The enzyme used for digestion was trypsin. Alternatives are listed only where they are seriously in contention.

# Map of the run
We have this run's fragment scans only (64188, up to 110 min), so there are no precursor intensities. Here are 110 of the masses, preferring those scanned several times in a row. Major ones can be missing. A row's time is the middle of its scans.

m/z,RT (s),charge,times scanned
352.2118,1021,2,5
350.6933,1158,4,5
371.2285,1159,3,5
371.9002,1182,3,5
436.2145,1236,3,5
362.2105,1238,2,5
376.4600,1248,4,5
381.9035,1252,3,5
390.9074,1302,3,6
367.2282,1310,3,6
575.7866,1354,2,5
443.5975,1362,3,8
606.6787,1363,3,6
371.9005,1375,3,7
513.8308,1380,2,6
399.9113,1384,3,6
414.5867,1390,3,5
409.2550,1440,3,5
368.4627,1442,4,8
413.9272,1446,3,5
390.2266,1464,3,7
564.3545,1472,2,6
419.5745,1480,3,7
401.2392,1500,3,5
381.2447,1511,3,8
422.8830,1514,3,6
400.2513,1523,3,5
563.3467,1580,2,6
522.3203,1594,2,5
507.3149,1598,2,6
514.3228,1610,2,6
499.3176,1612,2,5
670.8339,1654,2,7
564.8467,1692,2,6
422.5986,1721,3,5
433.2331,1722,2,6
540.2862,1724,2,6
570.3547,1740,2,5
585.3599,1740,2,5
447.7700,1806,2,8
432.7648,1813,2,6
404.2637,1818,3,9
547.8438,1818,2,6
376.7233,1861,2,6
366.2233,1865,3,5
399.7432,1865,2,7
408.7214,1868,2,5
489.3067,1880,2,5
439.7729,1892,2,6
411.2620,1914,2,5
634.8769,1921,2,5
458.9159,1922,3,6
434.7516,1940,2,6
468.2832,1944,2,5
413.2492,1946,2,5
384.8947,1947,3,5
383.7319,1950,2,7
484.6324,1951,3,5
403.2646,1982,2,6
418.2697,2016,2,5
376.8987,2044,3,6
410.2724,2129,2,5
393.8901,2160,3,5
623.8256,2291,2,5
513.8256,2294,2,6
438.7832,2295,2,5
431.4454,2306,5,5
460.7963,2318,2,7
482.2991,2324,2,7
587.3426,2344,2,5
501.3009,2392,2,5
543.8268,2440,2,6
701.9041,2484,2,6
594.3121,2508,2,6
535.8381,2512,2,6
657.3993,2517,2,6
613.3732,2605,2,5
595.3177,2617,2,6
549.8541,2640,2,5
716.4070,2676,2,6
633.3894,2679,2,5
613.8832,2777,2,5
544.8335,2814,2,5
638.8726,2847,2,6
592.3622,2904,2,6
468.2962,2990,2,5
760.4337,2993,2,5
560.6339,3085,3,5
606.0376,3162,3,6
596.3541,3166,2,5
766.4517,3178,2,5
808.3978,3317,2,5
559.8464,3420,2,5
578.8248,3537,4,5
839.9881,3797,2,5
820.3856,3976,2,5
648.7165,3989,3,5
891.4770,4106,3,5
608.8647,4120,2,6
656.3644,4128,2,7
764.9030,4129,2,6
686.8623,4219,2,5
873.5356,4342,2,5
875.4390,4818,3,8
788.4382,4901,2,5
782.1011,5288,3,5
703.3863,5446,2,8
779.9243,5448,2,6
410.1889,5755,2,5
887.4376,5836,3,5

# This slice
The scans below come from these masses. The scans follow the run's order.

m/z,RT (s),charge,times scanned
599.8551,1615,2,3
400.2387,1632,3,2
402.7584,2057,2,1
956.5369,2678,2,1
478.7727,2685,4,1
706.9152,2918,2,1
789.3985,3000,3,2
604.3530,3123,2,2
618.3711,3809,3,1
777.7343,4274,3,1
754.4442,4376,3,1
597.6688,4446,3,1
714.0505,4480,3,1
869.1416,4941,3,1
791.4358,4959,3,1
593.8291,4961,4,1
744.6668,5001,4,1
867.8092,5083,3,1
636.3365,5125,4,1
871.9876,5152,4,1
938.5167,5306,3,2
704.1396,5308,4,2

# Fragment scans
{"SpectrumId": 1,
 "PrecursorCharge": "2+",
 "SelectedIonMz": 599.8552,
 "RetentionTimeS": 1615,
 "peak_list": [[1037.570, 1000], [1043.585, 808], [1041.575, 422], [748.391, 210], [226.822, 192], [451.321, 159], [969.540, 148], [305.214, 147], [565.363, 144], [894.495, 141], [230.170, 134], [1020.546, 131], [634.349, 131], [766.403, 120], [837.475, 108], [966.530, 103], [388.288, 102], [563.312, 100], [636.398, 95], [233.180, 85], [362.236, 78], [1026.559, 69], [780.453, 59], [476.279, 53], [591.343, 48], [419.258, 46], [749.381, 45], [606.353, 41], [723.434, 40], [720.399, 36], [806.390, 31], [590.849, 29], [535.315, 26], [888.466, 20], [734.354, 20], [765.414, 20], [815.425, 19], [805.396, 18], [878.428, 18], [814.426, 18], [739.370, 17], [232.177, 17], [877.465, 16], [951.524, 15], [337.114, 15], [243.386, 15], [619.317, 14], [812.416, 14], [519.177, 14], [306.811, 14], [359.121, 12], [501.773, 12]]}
Matched peaks:
305.21 → intact tag
362.24 → b1
419.26 → b2
451.32 → y1
476.28 → b3
535.32 → a4
563.31 → b4
565.36 → y2
590.85 → precursor-18^2
591.34 → precursor-17^2
606.35 → a5
634.35 → b5
636.40 → y3
720.40 → a6
723.43 → y4
748.39 → b6
780.45 → y5
837.48 → y6
Possible identities:
1) [+304.2071]-GGGSANK[+304.2071] - firm

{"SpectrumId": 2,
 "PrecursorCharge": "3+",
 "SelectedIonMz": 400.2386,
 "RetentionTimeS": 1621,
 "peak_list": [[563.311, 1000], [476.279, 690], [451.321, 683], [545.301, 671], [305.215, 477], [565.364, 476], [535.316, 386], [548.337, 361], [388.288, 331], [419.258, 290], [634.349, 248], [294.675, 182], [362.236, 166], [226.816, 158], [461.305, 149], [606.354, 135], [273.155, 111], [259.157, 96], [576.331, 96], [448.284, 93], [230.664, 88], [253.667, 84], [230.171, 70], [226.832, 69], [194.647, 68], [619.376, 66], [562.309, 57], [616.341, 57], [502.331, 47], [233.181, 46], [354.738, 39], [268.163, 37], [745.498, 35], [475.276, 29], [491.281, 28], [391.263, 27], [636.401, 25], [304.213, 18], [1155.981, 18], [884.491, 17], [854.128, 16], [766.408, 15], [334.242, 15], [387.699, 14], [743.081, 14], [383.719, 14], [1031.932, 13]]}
The same neutral mass as scan 1, at another charge and at about the same time. The peaks in common include that scan's b1, b2, b3, b4, b5, y1, y2 and y3.
Matched peaks:
305.22 → intact tag
334.24 → a1
362.24 → b1
391.26 → a2
419.26 → b2
448.28 → a3
451.32 → y1
476.28 → b3
535.32 → a4
545.30 → b4-18
548.34 → y2-17
563.31 → b4
565.36 → y2
606.35 → a5
616.34 → b5-18
619.38 → y3-17
634.35 → b5
636.40 → y3
Possible identities:
1) [+304.2071]-GGGSANK[+304.2071] - firm

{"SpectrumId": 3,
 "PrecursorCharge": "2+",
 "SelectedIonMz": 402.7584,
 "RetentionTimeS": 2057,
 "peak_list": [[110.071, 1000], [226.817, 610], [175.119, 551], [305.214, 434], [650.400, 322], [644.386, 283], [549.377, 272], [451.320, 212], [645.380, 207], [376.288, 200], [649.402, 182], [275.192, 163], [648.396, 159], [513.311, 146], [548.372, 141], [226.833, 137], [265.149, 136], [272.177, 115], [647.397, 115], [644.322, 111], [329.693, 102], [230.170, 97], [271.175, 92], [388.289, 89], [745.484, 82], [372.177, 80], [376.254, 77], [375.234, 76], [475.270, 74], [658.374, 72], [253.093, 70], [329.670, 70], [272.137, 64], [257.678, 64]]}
Matched peaks: nothing assigned
Possible identities: not identified

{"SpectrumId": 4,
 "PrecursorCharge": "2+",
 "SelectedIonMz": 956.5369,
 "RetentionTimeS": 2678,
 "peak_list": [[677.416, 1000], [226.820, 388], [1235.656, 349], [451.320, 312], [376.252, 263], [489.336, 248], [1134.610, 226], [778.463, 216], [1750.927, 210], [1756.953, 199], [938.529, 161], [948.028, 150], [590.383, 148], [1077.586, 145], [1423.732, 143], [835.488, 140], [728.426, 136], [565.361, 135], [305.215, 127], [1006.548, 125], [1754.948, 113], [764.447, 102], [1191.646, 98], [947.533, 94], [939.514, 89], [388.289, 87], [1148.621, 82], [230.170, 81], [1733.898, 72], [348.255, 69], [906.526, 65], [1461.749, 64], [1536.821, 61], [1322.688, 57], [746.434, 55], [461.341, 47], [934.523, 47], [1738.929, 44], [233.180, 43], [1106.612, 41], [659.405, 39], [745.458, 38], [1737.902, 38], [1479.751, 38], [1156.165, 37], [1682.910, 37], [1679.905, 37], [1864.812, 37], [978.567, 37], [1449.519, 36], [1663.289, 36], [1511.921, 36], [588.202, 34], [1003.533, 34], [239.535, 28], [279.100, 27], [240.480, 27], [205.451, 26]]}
Matched peaks:
305.22 → intact tag
348.26 → a1
376.25 → b1
451.32 → y1
461.34 → a2
489.34 → b2
590.38 → b3
659.41 → b4-18
677.42 → b4
746.43 → b5-18
764.45 → b5
778.46 → y4
835.49 → b6
906.53 → y5
947.53 → precursor-18^2
948.03 → precursor-17^2
1003.53 → y6-17
1006.55 → b8
1077.59 → y7
1106.61 → a9
1134.61 → b9
1148.62 → y8
1235.66 → b10
1322.69 → y10
1423.73 → y11
1461.75 → b12
1536.82 → y12
Possible identities:
1) [+304.2071]-AITSSAGNQTPEK[+304.2071] - firm

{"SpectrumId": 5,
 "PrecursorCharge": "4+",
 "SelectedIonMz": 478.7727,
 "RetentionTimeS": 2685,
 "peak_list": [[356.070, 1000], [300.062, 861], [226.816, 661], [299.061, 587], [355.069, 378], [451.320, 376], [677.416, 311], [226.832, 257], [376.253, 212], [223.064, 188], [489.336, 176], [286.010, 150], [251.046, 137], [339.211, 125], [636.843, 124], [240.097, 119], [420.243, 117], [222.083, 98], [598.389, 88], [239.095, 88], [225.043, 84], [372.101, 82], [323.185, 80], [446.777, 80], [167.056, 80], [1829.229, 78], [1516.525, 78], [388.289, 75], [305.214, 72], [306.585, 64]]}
Same neutral mass as scan 4, at another charge and at about the same time. Shared peaks include that scan's b1, b2, b4 and y1.
Matched peaks:
305.21 → intact tag
339.21 → y3^2
376.25 → b1
451.32 → y1
489.34 → b2
677.42 → b4
Possible identities:
1) [+304.2071]-AITSSAGNQTPEK[+304.2071] - good

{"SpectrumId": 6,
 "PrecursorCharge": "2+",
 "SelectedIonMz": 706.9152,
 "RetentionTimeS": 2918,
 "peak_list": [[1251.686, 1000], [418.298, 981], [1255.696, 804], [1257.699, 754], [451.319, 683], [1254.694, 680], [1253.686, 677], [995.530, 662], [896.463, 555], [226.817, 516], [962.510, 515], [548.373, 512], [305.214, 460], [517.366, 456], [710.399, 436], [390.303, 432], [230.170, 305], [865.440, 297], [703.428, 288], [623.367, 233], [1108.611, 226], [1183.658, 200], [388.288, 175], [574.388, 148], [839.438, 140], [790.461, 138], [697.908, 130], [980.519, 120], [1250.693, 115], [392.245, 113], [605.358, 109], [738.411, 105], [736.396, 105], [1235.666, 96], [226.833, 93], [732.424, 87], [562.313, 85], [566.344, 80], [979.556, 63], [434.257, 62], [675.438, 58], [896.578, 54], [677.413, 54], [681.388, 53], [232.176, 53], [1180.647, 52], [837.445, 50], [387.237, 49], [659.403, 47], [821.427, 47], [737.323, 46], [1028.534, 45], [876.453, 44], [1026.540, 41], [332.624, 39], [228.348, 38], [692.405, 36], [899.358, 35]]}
Matched peaks:
305.21 → intact tag
390.30 → a1
418.30 → b1
451.32 → y1
517.37 → b2
566.34 → y2
574.39 → b3
605.36 → y3-18
623.37 → y3
675.44 → a4
697.91 → precursor-18^2
703.43 → b4
710.40 → y4
790.46 → b5
821.43 → y5-18
839.44 → y5
896.46 → y6
962.51 → b7
995.53 → y7
Possible identities:
1) [+304.2071]-IVGESGDK[+304.2071] - firm

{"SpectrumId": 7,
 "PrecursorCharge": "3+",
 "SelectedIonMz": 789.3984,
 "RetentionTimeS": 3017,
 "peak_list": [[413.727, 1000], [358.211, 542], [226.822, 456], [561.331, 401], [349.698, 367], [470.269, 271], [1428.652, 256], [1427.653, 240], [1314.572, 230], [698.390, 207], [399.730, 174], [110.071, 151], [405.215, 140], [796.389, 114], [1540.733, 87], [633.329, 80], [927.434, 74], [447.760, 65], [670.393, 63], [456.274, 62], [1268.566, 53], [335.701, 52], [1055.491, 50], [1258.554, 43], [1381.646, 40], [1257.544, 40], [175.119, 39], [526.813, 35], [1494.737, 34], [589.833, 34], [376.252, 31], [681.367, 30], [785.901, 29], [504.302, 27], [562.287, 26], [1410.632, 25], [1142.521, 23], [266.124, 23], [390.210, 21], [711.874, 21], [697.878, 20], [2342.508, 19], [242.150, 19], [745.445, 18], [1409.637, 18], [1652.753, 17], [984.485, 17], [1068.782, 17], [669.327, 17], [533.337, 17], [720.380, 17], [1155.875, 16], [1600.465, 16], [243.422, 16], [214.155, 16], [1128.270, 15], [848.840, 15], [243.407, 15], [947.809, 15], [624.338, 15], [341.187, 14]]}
Matched peaks:
110.07 → imm(H)
175.12 → y1
214.16 → internal QI-28
242.15 → internal QI
266.12 → internal HQ
341.19 → b4-17^2
349.70 → b4^2
376.25 → b1
390.21 → y3
405.22 → b5-17^2
413.73 → b5^2
470.27 → b6^2
526.81 → b7^2
533.34 → a3
561.33 → b3
633.33 → y6
670.39 → a4
681.37 → b4-17
698.39 → b4
711.87 → b11-17^2
720.38 → b11^2
785.90 → b12^2
796.39 → y7
927.43 → y8
1055.49 → y9
1142.52 → y10
1257.54 → y11
1258.55 → y11 M+1
1314.57 → y12
1409.64 → y13-18
1410.63 → y13-17
1427.65 → y13
1428.65 → y13 M+1
1540.73 → y14
Possible identities:
1) [+304.2071]-AANHQIIGS[+27.9949]SQMYATAQSR - good

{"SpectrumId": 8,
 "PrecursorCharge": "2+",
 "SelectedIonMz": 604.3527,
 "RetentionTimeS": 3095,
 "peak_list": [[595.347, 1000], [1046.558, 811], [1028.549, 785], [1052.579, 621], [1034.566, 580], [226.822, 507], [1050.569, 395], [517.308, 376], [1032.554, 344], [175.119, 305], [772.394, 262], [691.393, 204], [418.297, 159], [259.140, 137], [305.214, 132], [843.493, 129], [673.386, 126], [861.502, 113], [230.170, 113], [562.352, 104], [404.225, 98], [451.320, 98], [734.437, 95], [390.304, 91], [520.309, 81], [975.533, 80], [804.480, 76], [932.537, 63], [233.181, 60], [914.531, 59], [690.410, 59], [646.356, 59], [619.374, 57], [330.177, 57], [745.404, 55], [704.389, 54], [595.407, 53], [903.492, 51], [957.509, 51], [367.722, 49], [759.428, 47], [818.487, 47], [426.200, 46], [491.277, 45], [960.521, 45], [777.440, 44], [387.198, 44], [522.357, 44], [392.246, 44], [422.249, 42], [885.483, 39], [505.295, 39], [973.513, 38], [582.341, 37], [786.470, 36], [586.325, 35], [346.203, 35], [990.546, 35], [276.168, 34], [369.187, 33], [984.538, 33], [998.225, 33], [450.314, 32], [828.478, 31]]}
Matched peaks:
175.12 → y1
259.14 → y2-17
276.17 → y2
305.21 → intact tag
387.20 → y3-17
392.25 → b1
404.23 → y3
517.31 → y4
595.35 → precursor-18^2
673.39 → b4-18
691.39 → b4
786.47 → b5-18
804.48 → b5
914.53 → b6-18
932.54 → b6
Possible identities:
1) [+304.2071]-SLADIQTR - firm

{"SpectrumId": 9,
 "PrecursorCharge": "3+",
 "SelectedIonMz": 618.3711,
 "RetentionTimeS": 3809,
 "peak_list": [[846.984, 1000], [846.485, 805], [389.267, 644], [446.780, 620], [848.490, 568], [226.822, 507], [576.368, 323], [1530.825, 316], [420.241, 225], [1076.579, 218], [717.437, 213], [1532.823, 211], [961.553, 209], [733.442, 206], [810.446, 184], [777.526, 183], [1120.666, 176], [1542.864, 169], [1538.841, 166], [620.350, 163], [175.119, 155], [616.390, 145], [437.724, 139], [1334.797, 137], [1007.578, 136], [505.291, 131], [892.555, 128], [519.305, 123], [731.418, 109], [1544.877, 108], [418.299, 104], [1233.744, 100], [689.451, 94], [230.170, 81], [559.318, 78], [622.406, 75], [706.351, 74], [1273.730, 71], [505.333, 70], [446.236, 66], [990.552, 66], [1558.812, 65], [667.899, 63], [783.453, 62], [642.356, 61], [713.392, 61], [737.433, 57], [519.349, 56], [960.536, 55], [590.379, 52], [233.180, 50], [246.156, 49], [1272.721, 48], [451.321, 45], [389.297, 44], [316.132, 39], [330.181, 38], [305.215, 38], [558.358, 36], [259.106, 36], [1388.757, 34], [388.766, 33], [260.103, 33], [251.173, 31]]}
Matched peaks:
175.12 → y1
305.22 → intact tag
389.27 → y4^2
420.24 → b1
446.78 → y5^2
519.31 → b2
620.35 → b3
667.90 → y9^2
717.44 → y10^2
733.44 → b4
777.53 → y4
783.45 → b9^2
892.56 → y5
961.55 → b6
990.55 → y6-17
1007.58 → y6
1076.58 → b7
1120.67 → y7
1233.74 → y8
1334.80 → y9
Possible identities:
1) [+304.2071]-DVTIIDDGK[+304.2071]LR - firm
Likely co-fragmented peptide: [+304.2071]-ITGIDSSPAM[+15.9949]IAEAR [z=3] - y2 246.16, y4 446.24, b2 519.35, y5 559.32, b3 576.37, b4 689.45, y6 706.35

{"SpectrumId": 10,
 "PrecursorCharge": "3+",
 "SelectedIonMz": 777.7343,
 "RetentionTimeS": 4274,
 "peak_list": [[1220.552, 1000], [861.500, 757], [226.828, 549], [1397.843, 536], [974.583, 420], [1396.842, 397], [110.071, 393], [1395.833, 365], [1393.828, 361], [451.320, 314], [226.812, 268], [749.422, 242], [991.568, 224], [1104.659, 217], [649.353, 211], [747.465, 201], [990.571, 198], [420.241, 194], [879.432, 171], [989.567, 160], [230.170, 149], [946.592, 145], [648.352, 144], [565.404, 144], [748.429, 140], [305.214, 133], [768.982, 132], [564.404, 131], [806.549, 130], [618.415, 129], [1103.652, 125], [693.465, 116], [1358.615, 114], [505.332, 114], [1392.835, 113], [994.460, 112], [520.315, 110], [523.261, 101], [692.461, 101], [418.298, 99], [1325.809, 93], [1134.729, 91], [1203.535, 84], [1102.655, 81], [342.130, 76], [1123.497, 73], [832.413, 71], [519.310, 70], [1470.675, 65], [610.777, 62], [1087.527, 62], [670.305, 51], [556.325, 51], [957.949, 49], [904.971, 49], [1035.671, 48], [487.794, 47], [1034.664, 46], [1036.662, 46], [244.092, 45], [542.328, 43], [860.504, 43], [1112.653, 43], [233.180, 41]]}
Matched peaks:
110.07 → imm(H)
305.21 → intact tag
342.13 → internal PED
418.30 → b1
505.33 → b2
523.26 → y4
556.33 → b7^2
610.78 → y10^2
618.42 → b3
670.31 → y11-18^2
861.50 → b5
879.43 → y7
904.97 → b13^2
946.59 → a6
974.58 → b6
994.46 → y8
1123.50 → y9
1203.54 → y10-17
1220.55 → y10
Possible identities:
1) [+304.2071]-LSIENLHPEDLNEYANR - firm

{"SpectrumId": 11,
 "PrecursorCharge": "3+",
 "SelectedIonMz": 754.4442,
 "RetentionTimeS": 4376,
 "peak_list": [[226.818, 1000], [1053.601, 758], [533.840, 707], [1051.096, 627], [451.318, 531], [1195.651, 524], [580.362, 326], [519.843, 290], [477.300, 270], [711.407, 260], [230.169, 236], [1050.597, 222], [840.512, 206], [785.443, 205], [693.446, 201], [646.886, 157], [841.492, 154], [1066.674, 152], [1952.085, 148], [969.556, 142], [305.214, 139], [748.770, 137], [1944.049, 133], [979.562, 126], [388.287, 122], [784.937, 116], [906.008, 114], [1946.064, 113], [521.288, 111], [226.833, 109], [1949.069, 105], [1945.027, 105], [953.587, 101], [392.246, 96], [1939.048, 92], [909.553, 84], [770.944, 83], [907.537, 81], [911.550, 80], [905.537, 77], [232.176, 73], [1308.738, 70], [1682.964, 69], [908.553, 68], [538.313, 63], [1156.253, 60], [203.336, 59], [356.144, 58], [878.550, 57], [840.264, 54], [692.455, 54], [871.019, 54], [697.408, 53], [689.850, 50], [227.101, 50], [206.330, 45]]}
Matched peaks:
227.10 → internal PE
305.21 → intact tag
356.14 → internal PEE
392.25 → b1
451.32 → y1
477.30 → b3^2
521.29 → b2
533.84 → b4^2
580.36 → y2
646.89 → b6^2
693.45 → y3
711.41 → b7^2
748.77 → precursor-17^3
784.94 → b8^2
785.44 → b8^2 M+1
840.51 → y4
841.49 → b9^2
871.02 → y9^2
906.01 → b10^2
953.59 → b3
969.56 → y5
1066.67 → b4
1195.65 → y7
1308.74 → y8
Possible identities:
1) [+304.2071]-SEK[+304.2071]LPEEFLEK[+304.2071] - firm

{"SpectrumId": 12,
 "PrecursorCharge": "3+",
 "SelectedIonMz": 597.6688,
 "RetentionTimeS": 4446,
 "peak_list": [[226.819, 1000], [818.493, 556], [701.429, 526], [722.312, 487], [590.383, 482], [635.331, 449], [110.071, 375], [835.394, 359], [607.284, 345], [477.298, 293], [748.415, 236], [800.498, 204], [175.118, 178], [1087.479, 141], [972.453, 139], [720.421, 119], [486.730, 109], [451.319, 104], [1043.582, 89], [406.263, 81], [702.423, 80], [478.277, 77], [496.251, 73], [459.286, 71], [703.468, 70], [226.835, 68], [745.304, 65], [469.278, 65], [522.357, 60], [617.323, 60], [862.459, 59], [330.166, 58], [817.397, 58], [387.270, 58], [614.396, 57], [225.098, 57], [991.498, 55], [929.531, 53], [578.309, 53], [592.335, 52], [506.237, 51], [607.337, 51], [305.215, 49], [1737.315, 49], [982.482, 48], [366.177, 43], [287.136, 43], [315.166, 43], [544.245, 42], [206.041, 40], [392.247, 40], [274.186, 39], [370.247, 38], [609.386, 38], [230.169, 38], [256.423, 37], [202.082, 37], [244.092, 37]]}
Matched peaks:
175.12 → y1
244.09 → internal EGG
274.19 → y2
305.22 → intact tag
315.17 → internal SNI
370.25 → y3-17
387.27 → y3
392.25 → b1
578.31 → b3
607.34 → a4
614.40 → y5
617.32 → b4-18
635.33 → b4
701.43 → y6
720.42 → a5
748.42 → b5
800.50 → y7
862.46 → b6
929.53 → y8
991.50 → b7
1043.58 → y9
Possible identities:
1) [+304.2071]-SEGGLNEVSNILVR - firm

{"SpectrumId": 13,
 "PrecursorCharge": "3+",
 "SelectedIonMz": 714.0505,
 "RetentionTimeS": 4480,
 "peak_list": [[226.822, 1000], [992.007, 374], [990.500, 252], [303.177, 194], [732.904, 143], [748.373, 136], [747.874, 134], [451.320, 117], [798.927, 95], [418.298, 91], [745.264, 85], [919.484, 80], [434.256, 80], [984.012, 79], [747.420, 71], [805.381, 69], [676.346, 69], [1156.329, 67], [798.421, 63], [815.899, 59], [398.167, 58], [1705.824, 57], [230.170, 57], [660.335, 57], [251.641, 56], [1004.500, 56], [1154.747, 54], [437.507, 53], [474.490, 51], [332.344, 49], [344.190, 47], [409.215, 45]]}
Matched peaks:
303.18 → y2
418.30 → b1
676.35 → y5
732.90 → b9^2
747.87 → y11^2
748.37 → y11^2 M+1
798.42 → b10^2
798.93 → b10^2 M+1
805.38 → y6
919.48 → b12^2
1705.82 → y13-17
Possible identities:
1) [+304.2071]-LIDREQYLEMLEQR - good

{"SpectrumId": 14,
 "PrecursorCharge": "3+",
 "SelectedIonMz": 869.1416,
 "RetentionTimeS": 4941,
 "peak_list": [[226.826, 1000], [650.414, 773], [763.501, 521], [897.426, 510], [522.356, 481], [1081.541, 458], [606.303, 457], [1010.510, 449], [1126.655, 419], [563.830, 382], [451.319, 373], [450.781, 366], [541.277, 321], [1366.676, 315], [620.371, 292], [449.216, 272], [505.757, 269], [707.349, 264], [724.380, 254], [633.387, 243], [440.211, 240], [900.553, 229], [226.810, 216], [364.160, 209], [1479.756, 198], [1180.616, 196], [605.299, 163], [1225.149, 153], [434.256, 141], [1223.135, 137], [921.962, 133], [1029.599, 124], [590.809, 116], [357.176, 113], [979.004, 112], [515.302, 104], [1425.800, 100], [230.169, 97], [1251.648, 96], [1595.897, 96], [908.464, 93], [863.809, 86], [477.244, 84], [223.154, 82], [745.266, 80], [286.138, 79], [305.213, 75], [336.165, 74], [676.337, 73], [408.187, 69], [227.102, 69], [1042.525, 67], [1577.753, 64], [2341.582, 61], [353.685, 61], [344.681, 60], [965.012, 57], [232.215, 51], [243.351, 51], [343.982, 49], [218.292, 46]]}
Matched peaks:
227.10 → internal PE
286.14 → internal VAD
305.21 → intact tag
357.18 → internal AVAD
364.16 → internal PEH
434.26 → b1
450.78 → y5^2
451.32 → y1
477.24 → internal LPEH
515.30 → y6^2
522.36 → y2
563.83 → y7^2
605.30 → internal PEHLQ
606.30 → b3
620.37 → y8^2
633.39 → y3-17
650.41 → y3
676.34 → internal PEHLQA
707.35 → b4
763.50 → y4
897.43 → b5
900.55 → y5
921.96 → b14^2
1010.51 → b6
1029.60 → y6
1042.53 → b16^2
1081.54 → b7
1126.66 → y7
1180.62 → b8
1251.65 → b9
1366.68 → b10
1425.80 → y10
1479.76 → b11
1595.90 → y12
Possible identities:
1) [+304.2071]-EGDTW[+3.9949]LAVADLPEHLQAK[+304.2071] - good

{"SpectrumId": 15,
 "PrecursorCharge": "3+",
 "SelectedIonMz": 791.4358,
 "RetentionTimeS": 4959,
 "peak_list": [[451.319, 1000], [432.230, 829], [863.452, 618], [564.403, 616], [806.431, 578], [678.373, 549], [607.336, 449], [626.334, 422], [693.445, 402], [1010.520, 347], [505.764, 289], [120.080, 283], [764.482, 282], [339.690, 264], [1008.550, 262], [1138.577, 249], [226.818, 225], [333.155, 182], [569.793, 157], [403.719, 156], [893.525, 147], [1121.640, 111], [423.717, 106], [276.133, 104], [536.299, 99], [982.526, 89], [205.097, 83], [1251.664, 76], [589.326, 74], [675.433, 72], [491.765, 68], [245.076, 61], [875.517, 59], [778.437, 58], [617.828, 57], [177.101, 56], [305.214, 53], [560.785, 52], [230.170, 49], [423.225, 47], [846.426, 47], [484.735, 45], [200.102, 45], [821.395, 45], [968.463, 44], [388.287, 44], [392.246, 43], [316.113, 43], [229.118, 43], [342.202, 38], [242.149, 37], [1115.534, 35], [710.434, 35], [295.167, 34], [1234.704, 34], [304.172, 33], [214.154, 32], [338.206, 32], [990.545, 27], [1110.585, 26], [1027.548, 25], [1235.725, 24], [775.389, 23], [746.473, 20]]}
Matched peaks:
120.08 → imm(F)
177.10 → internal GF-28
200.10 → internal AQ
205.10 → internal GF
214.15 → internal QL-28
229.12 → internal LD
242.15 → internal QL
245.08 → internal DE
276.13 → internal FQ
305.21 → intact tag
316.11 → internal DEA
333.16 → internal QGF
342.20 → internal LLD
392.25 → b1
451.32 → y1
536.30 → b3
564.40 → y2
589.33 → b4-18
607.34 → b4
675.43 → y3-18
678.37 → b5
693.45 → y3
746.47 → y4-18
764.48 → y4
778.44 → a6
806.43 → b6
846.43 → b7-17
863.45 → b7
875.52 → y5-18
893.53 → y5
982.53 → a8
990.55 → y6-18
1008.55 → y6
1010.52 → b8
1110.59 → a9
1121.64 → y7
1138.58 → b9
1251.66 → b10
Possible identities:
1) [+304.2071]-SGSAAQGFQLLDEAELK[+304.2071] - firm
Likely co-fragmented peptide: [+304.2071]-SEEGNFFYGVEVASTK[+304.2071] [z=3] - y4 710.43, b5 821.40, b6 968.46, b7 1115.53

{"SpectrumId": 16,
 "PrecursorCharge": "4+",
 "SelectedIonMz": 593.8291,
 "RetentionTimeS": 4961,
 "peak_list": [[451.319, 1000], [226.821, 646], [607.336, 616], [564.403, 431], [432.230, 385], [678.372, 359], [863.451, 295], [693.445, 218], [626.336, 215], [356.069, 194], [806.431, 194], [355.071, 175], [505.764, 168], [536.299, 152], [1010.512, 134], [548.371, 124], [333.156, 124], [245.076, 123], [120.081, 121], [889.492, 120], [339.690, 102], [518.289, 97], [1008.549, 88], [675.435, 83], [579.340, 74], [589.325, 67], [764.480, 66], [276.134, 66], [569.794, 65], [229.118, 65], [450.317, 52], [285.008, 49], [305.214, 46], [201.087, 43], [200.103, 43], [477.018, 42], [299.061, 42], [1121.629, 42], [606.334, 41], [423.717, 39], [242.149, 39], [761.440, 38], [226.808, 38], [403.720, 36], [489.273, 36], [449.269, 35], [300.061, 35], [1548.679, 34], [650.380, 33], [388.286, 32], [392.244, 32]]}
The same neutral mass as scan 15, in a different charge state and at about the same time. The peaks in common include that scan's b7, b8, y1, y2, y3, y4, y6 and y7.
Matched peaks:
120.08 → imm(F)
200.10 → internal AQ
201.09 → internal EA
229.12 → internal LD
242.15 → internal QL
245.08 → internal DE
276.13 → internal FQ
305.21 → intact tag
333.16 → internal QGF
392.24 → b1
449.27 → b2
451.32 → y1
518.29 → b3-18
536.30 → b3
564.40 → y2
579.34 → a4
589.33 → precursor-18^4
607.34 → b4
650.38 → a5
675.44 → y3-18
678.37 → b5
693.45 → y3
764.48 → y4
806.43 → b6
863.45 → b7
1008.55 → y6
1010.51 → b8
1121.63 → y7
Possible identities:
1) [+304.2071]-SGSAAQGFQLLDEAELK[+304.2071] - firm

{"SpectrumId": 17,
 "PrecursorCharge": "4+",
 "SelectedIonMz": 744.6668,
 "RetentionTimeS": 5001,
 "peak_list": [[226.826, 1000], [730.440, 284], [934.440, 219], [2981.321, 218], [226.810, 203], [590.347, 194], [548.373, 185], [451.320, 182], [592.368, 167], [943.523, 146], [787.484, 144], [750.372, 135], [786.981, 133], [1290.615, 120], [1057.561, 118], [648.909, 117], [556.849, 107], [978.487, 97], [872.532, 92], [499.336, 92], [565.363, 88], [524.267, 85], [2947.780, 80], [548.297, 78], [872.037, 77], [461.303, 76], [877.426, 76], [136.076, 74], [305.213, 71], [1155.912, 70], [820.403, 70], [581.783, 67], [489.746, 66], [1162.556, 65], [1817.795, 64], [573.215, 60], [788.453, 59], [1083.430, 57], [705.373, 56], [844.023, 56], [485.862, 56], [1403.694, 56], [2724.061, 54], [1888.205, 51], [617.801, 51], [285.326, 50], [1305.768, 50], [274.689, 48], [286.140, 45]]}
Matched peaks:
136.08 → imm(Y)
286.14 → internal GLD
305.21 → intact tag
451.32 → y1
461.30 → b2
499.34 → y3^2
556.85 → y4^2
565.36 → y2
590.35 → b3
592.37 → y5^2
648.91 → y6^2
705.37 → b4
730.44 → y7^2
786.98 → y8^2
787.48 → y8^2 M+1
820.40 → b5
872.04 → y10^2
872.53 → y10^2 M+1
877.43 → b6
934.44 → b7
1162.56 → b9
1290.62 → b11
1403.69 → b12
Possible identities:
1) [+304.2071]-GVEN[+0.9840]DGGLDAGLIYLADK[+304.2071]NK[+304.2071] - firm

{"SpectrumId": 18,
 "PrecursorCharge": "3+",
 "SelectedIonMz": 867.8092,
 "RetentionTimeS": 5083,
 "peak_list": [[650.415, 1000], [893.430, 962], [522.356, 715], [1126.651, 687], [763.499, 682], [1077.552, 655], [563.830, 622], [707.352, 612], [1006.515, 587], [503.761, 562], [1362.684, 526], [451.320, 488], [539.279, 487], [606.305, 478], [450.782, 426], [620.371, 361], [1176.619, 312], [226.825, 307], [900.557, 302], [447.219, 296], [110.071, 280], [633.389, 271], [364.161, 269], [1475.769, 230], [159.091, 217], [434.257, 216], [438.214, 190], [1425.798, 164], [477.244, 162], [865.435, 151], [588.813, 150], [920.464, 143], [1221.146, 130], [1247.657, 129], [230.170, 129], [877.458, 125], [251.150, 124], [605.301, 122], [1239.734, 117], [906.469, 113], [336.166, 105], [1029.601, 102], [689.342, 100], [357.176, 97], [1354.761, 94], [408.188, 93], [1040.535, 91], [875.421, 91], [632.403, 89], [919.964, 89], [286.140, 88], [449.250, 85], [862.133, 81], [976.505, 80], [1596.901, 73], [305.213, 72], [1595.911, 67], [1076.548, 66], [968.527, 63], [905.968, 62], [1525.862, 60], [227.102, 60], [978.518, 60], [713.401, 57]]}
Compared with scan 14, the neutral mass is about 4.00 Da lighter. Recurring here: scan 14's y5, y5^2, y6, y7, y7^2, y8^2, y10 and y12. Shifted by that mass: scan 14's b5 to 893.43, b6 to 1006.52, b7 to 1077.55, b8 to 1176.62, b9 to 1247.66.
Matched peaks:
110.07 → imm(H)
159.09 → imm(W)
227.10 → internal PE
251.15 → internal HL
286.14 → internal VAD
305.21 → intact tag
357.18 → internal AVAD
364.16 → internal PEH
434.26 → b1
450.78 → y5^2
451.32 → y1
477.24 → internal LPEH
522.36 → y2
563.83 → y7^2
605.30 → internal PEHLQ
606.31 → b3
620.37 → y8^2
632.40 → y3-18
633.39 → y3-17
650.42 → y3
689.34 → b4-18
707.35 → b4
713.40 → y10^2
763.50 → y4
862.13 → precursor-17^3
865.44 → a5
875.42 → b5-18
893.43 → b5
900.56 → y5
919.96 → b14^2
920.46 → b14^2 M+1
976.51 → b15^2
978.52 → a6
1006.52 → b6
1029.60 → y6
1040.54 → b16^2
1077.55 → b7
1126.65 → y7
1176.62 → b8
1239.73 → y8
1247.66 → b9
1354.76 → y9
1362.68 → b10
1425.80 → y10
1475.77 → b11
1595.91 → y12
Possible identities:
1) [+304.2071]-EGDTWLAVADLPEHLQAK[+304.2071] - firm

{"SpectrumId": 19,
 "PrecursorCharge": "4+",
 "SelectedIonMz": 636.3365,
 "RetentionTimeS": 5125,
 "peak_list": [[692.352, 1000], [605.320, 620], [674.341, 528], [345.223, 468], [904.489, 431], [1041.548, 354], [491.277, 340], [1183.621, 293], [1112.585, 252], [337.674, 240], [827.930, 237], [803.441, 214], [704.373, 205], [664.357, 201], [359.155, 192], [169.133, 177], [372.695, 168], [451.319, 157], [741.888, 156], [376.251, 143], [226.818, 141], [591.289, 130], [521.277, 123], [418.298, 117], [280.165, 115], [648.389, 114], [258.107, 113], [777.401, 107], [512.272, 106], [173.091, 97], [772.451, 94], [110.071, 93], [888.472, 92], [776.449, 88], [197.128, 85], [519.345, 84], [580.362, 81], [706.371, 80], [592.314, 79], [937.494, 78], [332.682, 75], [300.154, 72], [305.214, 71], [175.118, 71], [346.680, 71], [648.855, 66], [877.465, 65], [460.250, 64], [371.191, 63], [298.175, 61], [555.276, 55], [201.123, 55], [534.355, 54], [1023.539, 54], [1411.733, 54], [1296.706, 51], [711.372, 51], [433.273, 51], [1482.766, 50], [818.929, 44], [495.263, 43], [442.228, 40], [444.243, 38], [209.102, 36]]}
Matched peaks:
110.07 → imm(H)
169.13 → internal PV-28
173.09 → internal TA
175.12 → y1
197.13 → internal PV
201.12 → internal VT
209.10 → internal AH
258.11 → internal AAD
280.17 → internal PVT-18
298.18 → internal PVT
300.15 → internal ADI
305.21 → intact tag
345.22 → y3
359.16 → internal TAAD
371.19 → internal AADI
376.25 → b1
460.25 → y4
491.28 → b2
512.27 → y9-18^2
521.28 → y9^2
555.28 → internal PVTAAD
591.29 → y5
592.31 → y11^2
605.32 → b3
648.86 → y12^2
664.36 → a4
674.34 → b4-18
692.35 → b4
704.37 → y6
706.37 → y13^2
741.89 → y14^2
777.40 → y15^2
803.44 → y7
818.93 → y16-18^2
827.93 → y16^2
877.47 → y17^2
888.47 → b6
904.49 → y8
1023.54 → y9-18
1041.55 → y9
1112.59 → y10
1183.62 → y11
1296.71 → y12
1411.73 → y13
1482.77 → y14
Possible identities:
1) [+304.2071]-ADNSPVTAADIAAHTVIMDGLR - firm

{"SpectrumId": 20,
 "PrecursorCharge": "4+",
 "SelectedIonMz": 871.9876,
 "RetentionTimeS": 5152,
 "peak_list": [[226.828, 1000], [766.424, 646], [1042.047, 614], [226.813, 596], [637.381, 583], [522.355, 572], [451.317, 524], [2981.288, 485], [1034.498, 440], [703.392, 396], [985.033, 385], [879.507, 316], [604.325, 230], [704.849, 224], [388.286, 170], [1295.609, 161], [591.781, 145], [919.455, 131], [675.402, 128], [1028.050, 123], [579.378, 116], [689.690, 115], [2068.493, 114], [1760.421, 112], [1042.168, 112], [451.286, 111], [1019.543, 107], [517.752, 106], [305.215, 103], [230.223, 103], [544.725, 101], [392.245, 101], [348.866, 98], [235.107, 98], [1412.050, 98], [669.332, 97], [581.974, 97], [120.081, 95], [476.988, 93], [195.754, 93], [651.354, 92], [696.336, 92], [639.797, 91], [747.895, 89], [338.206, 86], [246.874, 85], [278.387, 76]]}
Matched peaks:
120.08 → imm(F)
305.22 → intact tag
392.25 → b1
451.32 → y1
522.36 → y2
604.33 → b3
637.38 → y3
675.40 → a4
703.39 → b4
766.42 → y4
879.51 → y5
985.03 → b12^2
1034.50 → b7
1042.05 → b13^2
1295.61 → b9
Possible identities:
1) [+304.2071]-SPDVSEDFNIQK[+304.2071]NPTVLLIEDAK[+304.2071] - firm

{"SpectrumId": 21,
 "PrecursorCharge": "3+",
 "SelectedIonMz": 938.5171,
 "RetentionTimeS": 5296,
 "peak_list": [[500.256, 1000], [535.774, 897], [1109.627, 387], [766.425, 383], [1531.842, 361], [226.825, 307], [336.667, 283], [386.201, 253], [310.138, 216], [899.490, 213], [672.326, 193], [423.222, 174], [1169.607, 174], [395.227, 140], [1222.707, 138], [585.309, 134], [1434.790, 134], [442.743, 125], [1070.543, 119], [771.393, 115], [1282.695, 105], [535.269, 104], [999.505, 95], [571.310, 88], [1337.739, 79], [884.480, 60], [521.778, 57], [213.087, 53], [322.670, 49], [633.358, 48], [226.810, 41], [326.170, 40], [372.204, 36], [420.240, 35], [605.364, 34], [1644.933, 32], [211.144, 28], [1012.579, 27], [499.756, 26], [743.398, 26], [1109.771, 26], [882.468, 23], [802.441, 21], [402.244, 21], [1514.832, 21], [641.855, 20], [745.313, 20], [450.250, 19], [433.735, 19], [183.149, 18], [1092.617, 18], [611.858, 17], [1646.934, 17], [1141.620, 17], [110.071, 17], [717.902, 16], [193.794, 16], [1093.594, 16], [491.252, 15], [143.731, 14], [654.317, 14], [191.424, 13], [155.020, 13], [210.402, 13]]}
Matched peaks:
110.07 → imm(H)
183.15 → internal LP-28
211.14 → internal LP
213.09 → internal PD
310.14 → internal PPD
326.17 → internal PDI
336.67 → b3^2
386.20 → b4^2
395.23 → internal PIPS
402.24 → y3
420.24 → b1
423.22 → internal LPPD
433.74 → b5-18^2
442.74 → b5^2
450.25 → y8^2
491.25 → b6-18^2
500.26 → b6^2
535.27 → b2
535.77 → b7^2
585.31 → b8^2
611.86 → y11^2
633.36 → internal PPDIPI
641.86 → b9^2
654.32 → b3-18
672.33 → b3
717.90 → y13^2
743.40 → a4
766.43 → y14^2
771.39 → b4
802.44 → y7
882.47 → y8-17
884.48 → b5
899.49 → y8
999.51 → b6
1012.58 → y9
1070.54 → b7
1109.63 → y10
1141.62 → a8
1169.61 → b8
1222.71 → y11
1282.70 → b9
1337.74 → y12
1434.79 → y13
1514.83 → y14-17
1531.84 → y14
1644.93 → y15
Possible identities:
1) [+304.2071]-DDHVLDAVLPPDIPIPSIAEVQR - firm

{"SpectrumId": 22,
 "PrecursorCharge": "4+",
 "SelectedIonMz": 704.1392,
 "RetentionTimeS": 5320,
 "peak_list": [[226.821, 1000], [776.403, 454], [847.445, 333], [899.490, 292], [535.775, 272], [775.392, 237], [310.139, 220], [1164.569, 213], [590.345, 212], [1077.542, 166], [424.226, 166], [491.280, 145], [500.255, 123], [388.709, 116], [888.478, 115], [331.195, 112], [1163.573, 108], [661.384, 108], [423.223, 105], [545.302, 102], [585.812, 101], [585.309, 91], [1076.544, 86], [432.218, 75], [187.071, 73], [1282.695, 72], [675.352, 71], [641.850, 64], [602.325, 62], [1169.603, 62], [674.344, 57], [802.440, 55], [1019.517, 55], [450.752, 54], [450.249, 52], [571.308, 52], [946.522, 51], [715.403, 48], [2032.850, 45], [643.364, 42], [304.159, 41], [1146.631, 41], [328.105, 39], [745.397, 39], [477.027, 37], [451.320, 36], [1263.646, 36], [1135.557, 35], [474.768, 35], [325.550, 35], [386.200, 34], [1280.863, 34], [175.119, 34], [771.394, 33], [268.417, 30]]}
The same neutral mass as scan 21, in a different charge state and at about the same time. The peaks in common include scan 21's b7^2, b8, b8^2, b9, b9^2, y7, y8 and y8^2.
Matched peaks:
175.12 → y1
310.14 → internal PPD
386.20 → b4^2
423.22 → internal LPPD
450.25 → y8^2
450.75 → y8^2 M+1
500.26 → b6^2
535.78 → b7^2
585.31 → b8^2
585.81 → b8^2 M+1
602.33 → y5
641.85 → b9^2
715.40 → y6
771.39 → b4
802.44 → y7
899.49 → y8
1169.60 → b8
1282.70 → b9
Possible identities:
1) [+304.2071]-DDHVLDAVLPPDIPIPSIAEVQR - good
Likely co-fragmented peptide: [+304.2071]-GEVADAVSGMLTELQER [z=3] - y2 304.16, y3 432.22, b2 491.28, y4 545.30, b3 590.35, b4 661.38, y5 674.34, y6 775.39, b5 776.40, b6 847.45, y7 888.48, y8 1019.52, y9 1076.54, y10 1163.57

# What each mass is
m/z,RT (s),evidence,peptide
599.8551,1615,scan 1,[+304.2071]-GGGSANK[+304.2071]
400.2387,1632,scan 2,[+304.2071]-GGGSANK[+304.2071]
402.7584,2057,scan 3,unlabelled
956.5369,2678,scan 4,[+304.2071]-AITSSAGNQTPEK[+304.2071]
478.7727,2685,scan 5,[+304.2071]-AITSSAGNQTPEK[+304.2071]
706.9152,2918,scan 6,[+304.2071]-IVGESGDK[+304.2071]
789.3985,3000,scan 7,[+304.2071]-AANHQIIGS[+27.9949]SQMYATAQSR
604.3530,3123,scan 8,[+304.2071]-SLADIQTR
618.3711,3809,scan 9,[+304.2071]-DVTIIDDGK[+304.2071]LR
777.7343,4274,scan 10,[+304.2071]-LSIENLHPEDLNEYANR
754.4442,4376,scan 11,[+304.2071]-SEK[+304.2071]LPEEFLEK[+304.2071]
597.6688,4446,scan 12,[+304.2071]-SEGGLNEVSNILVR
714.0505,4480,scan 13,[+304.2071]-LIDREQYLEMLEQR
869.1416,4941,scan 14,[+304.2071]-EGDTW[+3.9949]LAVADLPEHLQAK[+304.2071]
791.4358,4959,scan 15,[+304.2071]-SGSAAQGFQLLDEAELK[+304.2071]
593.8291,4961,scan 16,[+304.2071]-SGSAAQGFQLLDEAELK[+304.2071]
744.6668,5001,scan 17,[+304.2071]-GVEN[+0.9840]DGGLDAGLIYLADK[+304.2071]NK[+304.2071]
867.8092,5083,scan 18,[+304.2071]-EGDTWLAVADLPEHLQAK[+304.2071]
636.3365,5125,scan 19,[+304.2071]-ADNSPVTAADIAAHTVIMDGLR
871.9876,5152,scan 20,[+304.2071]-SPDVSEDFNIQK[+304.2071]NPTVLLIEDAK[+304.2071]
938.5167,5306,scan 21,[+304.2071]-DDHVLDAVLPPDIPIPSIAEVQR
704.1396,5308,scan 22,[+304.2071]-DDHVLDAVLPPDIPIPSIAEVQR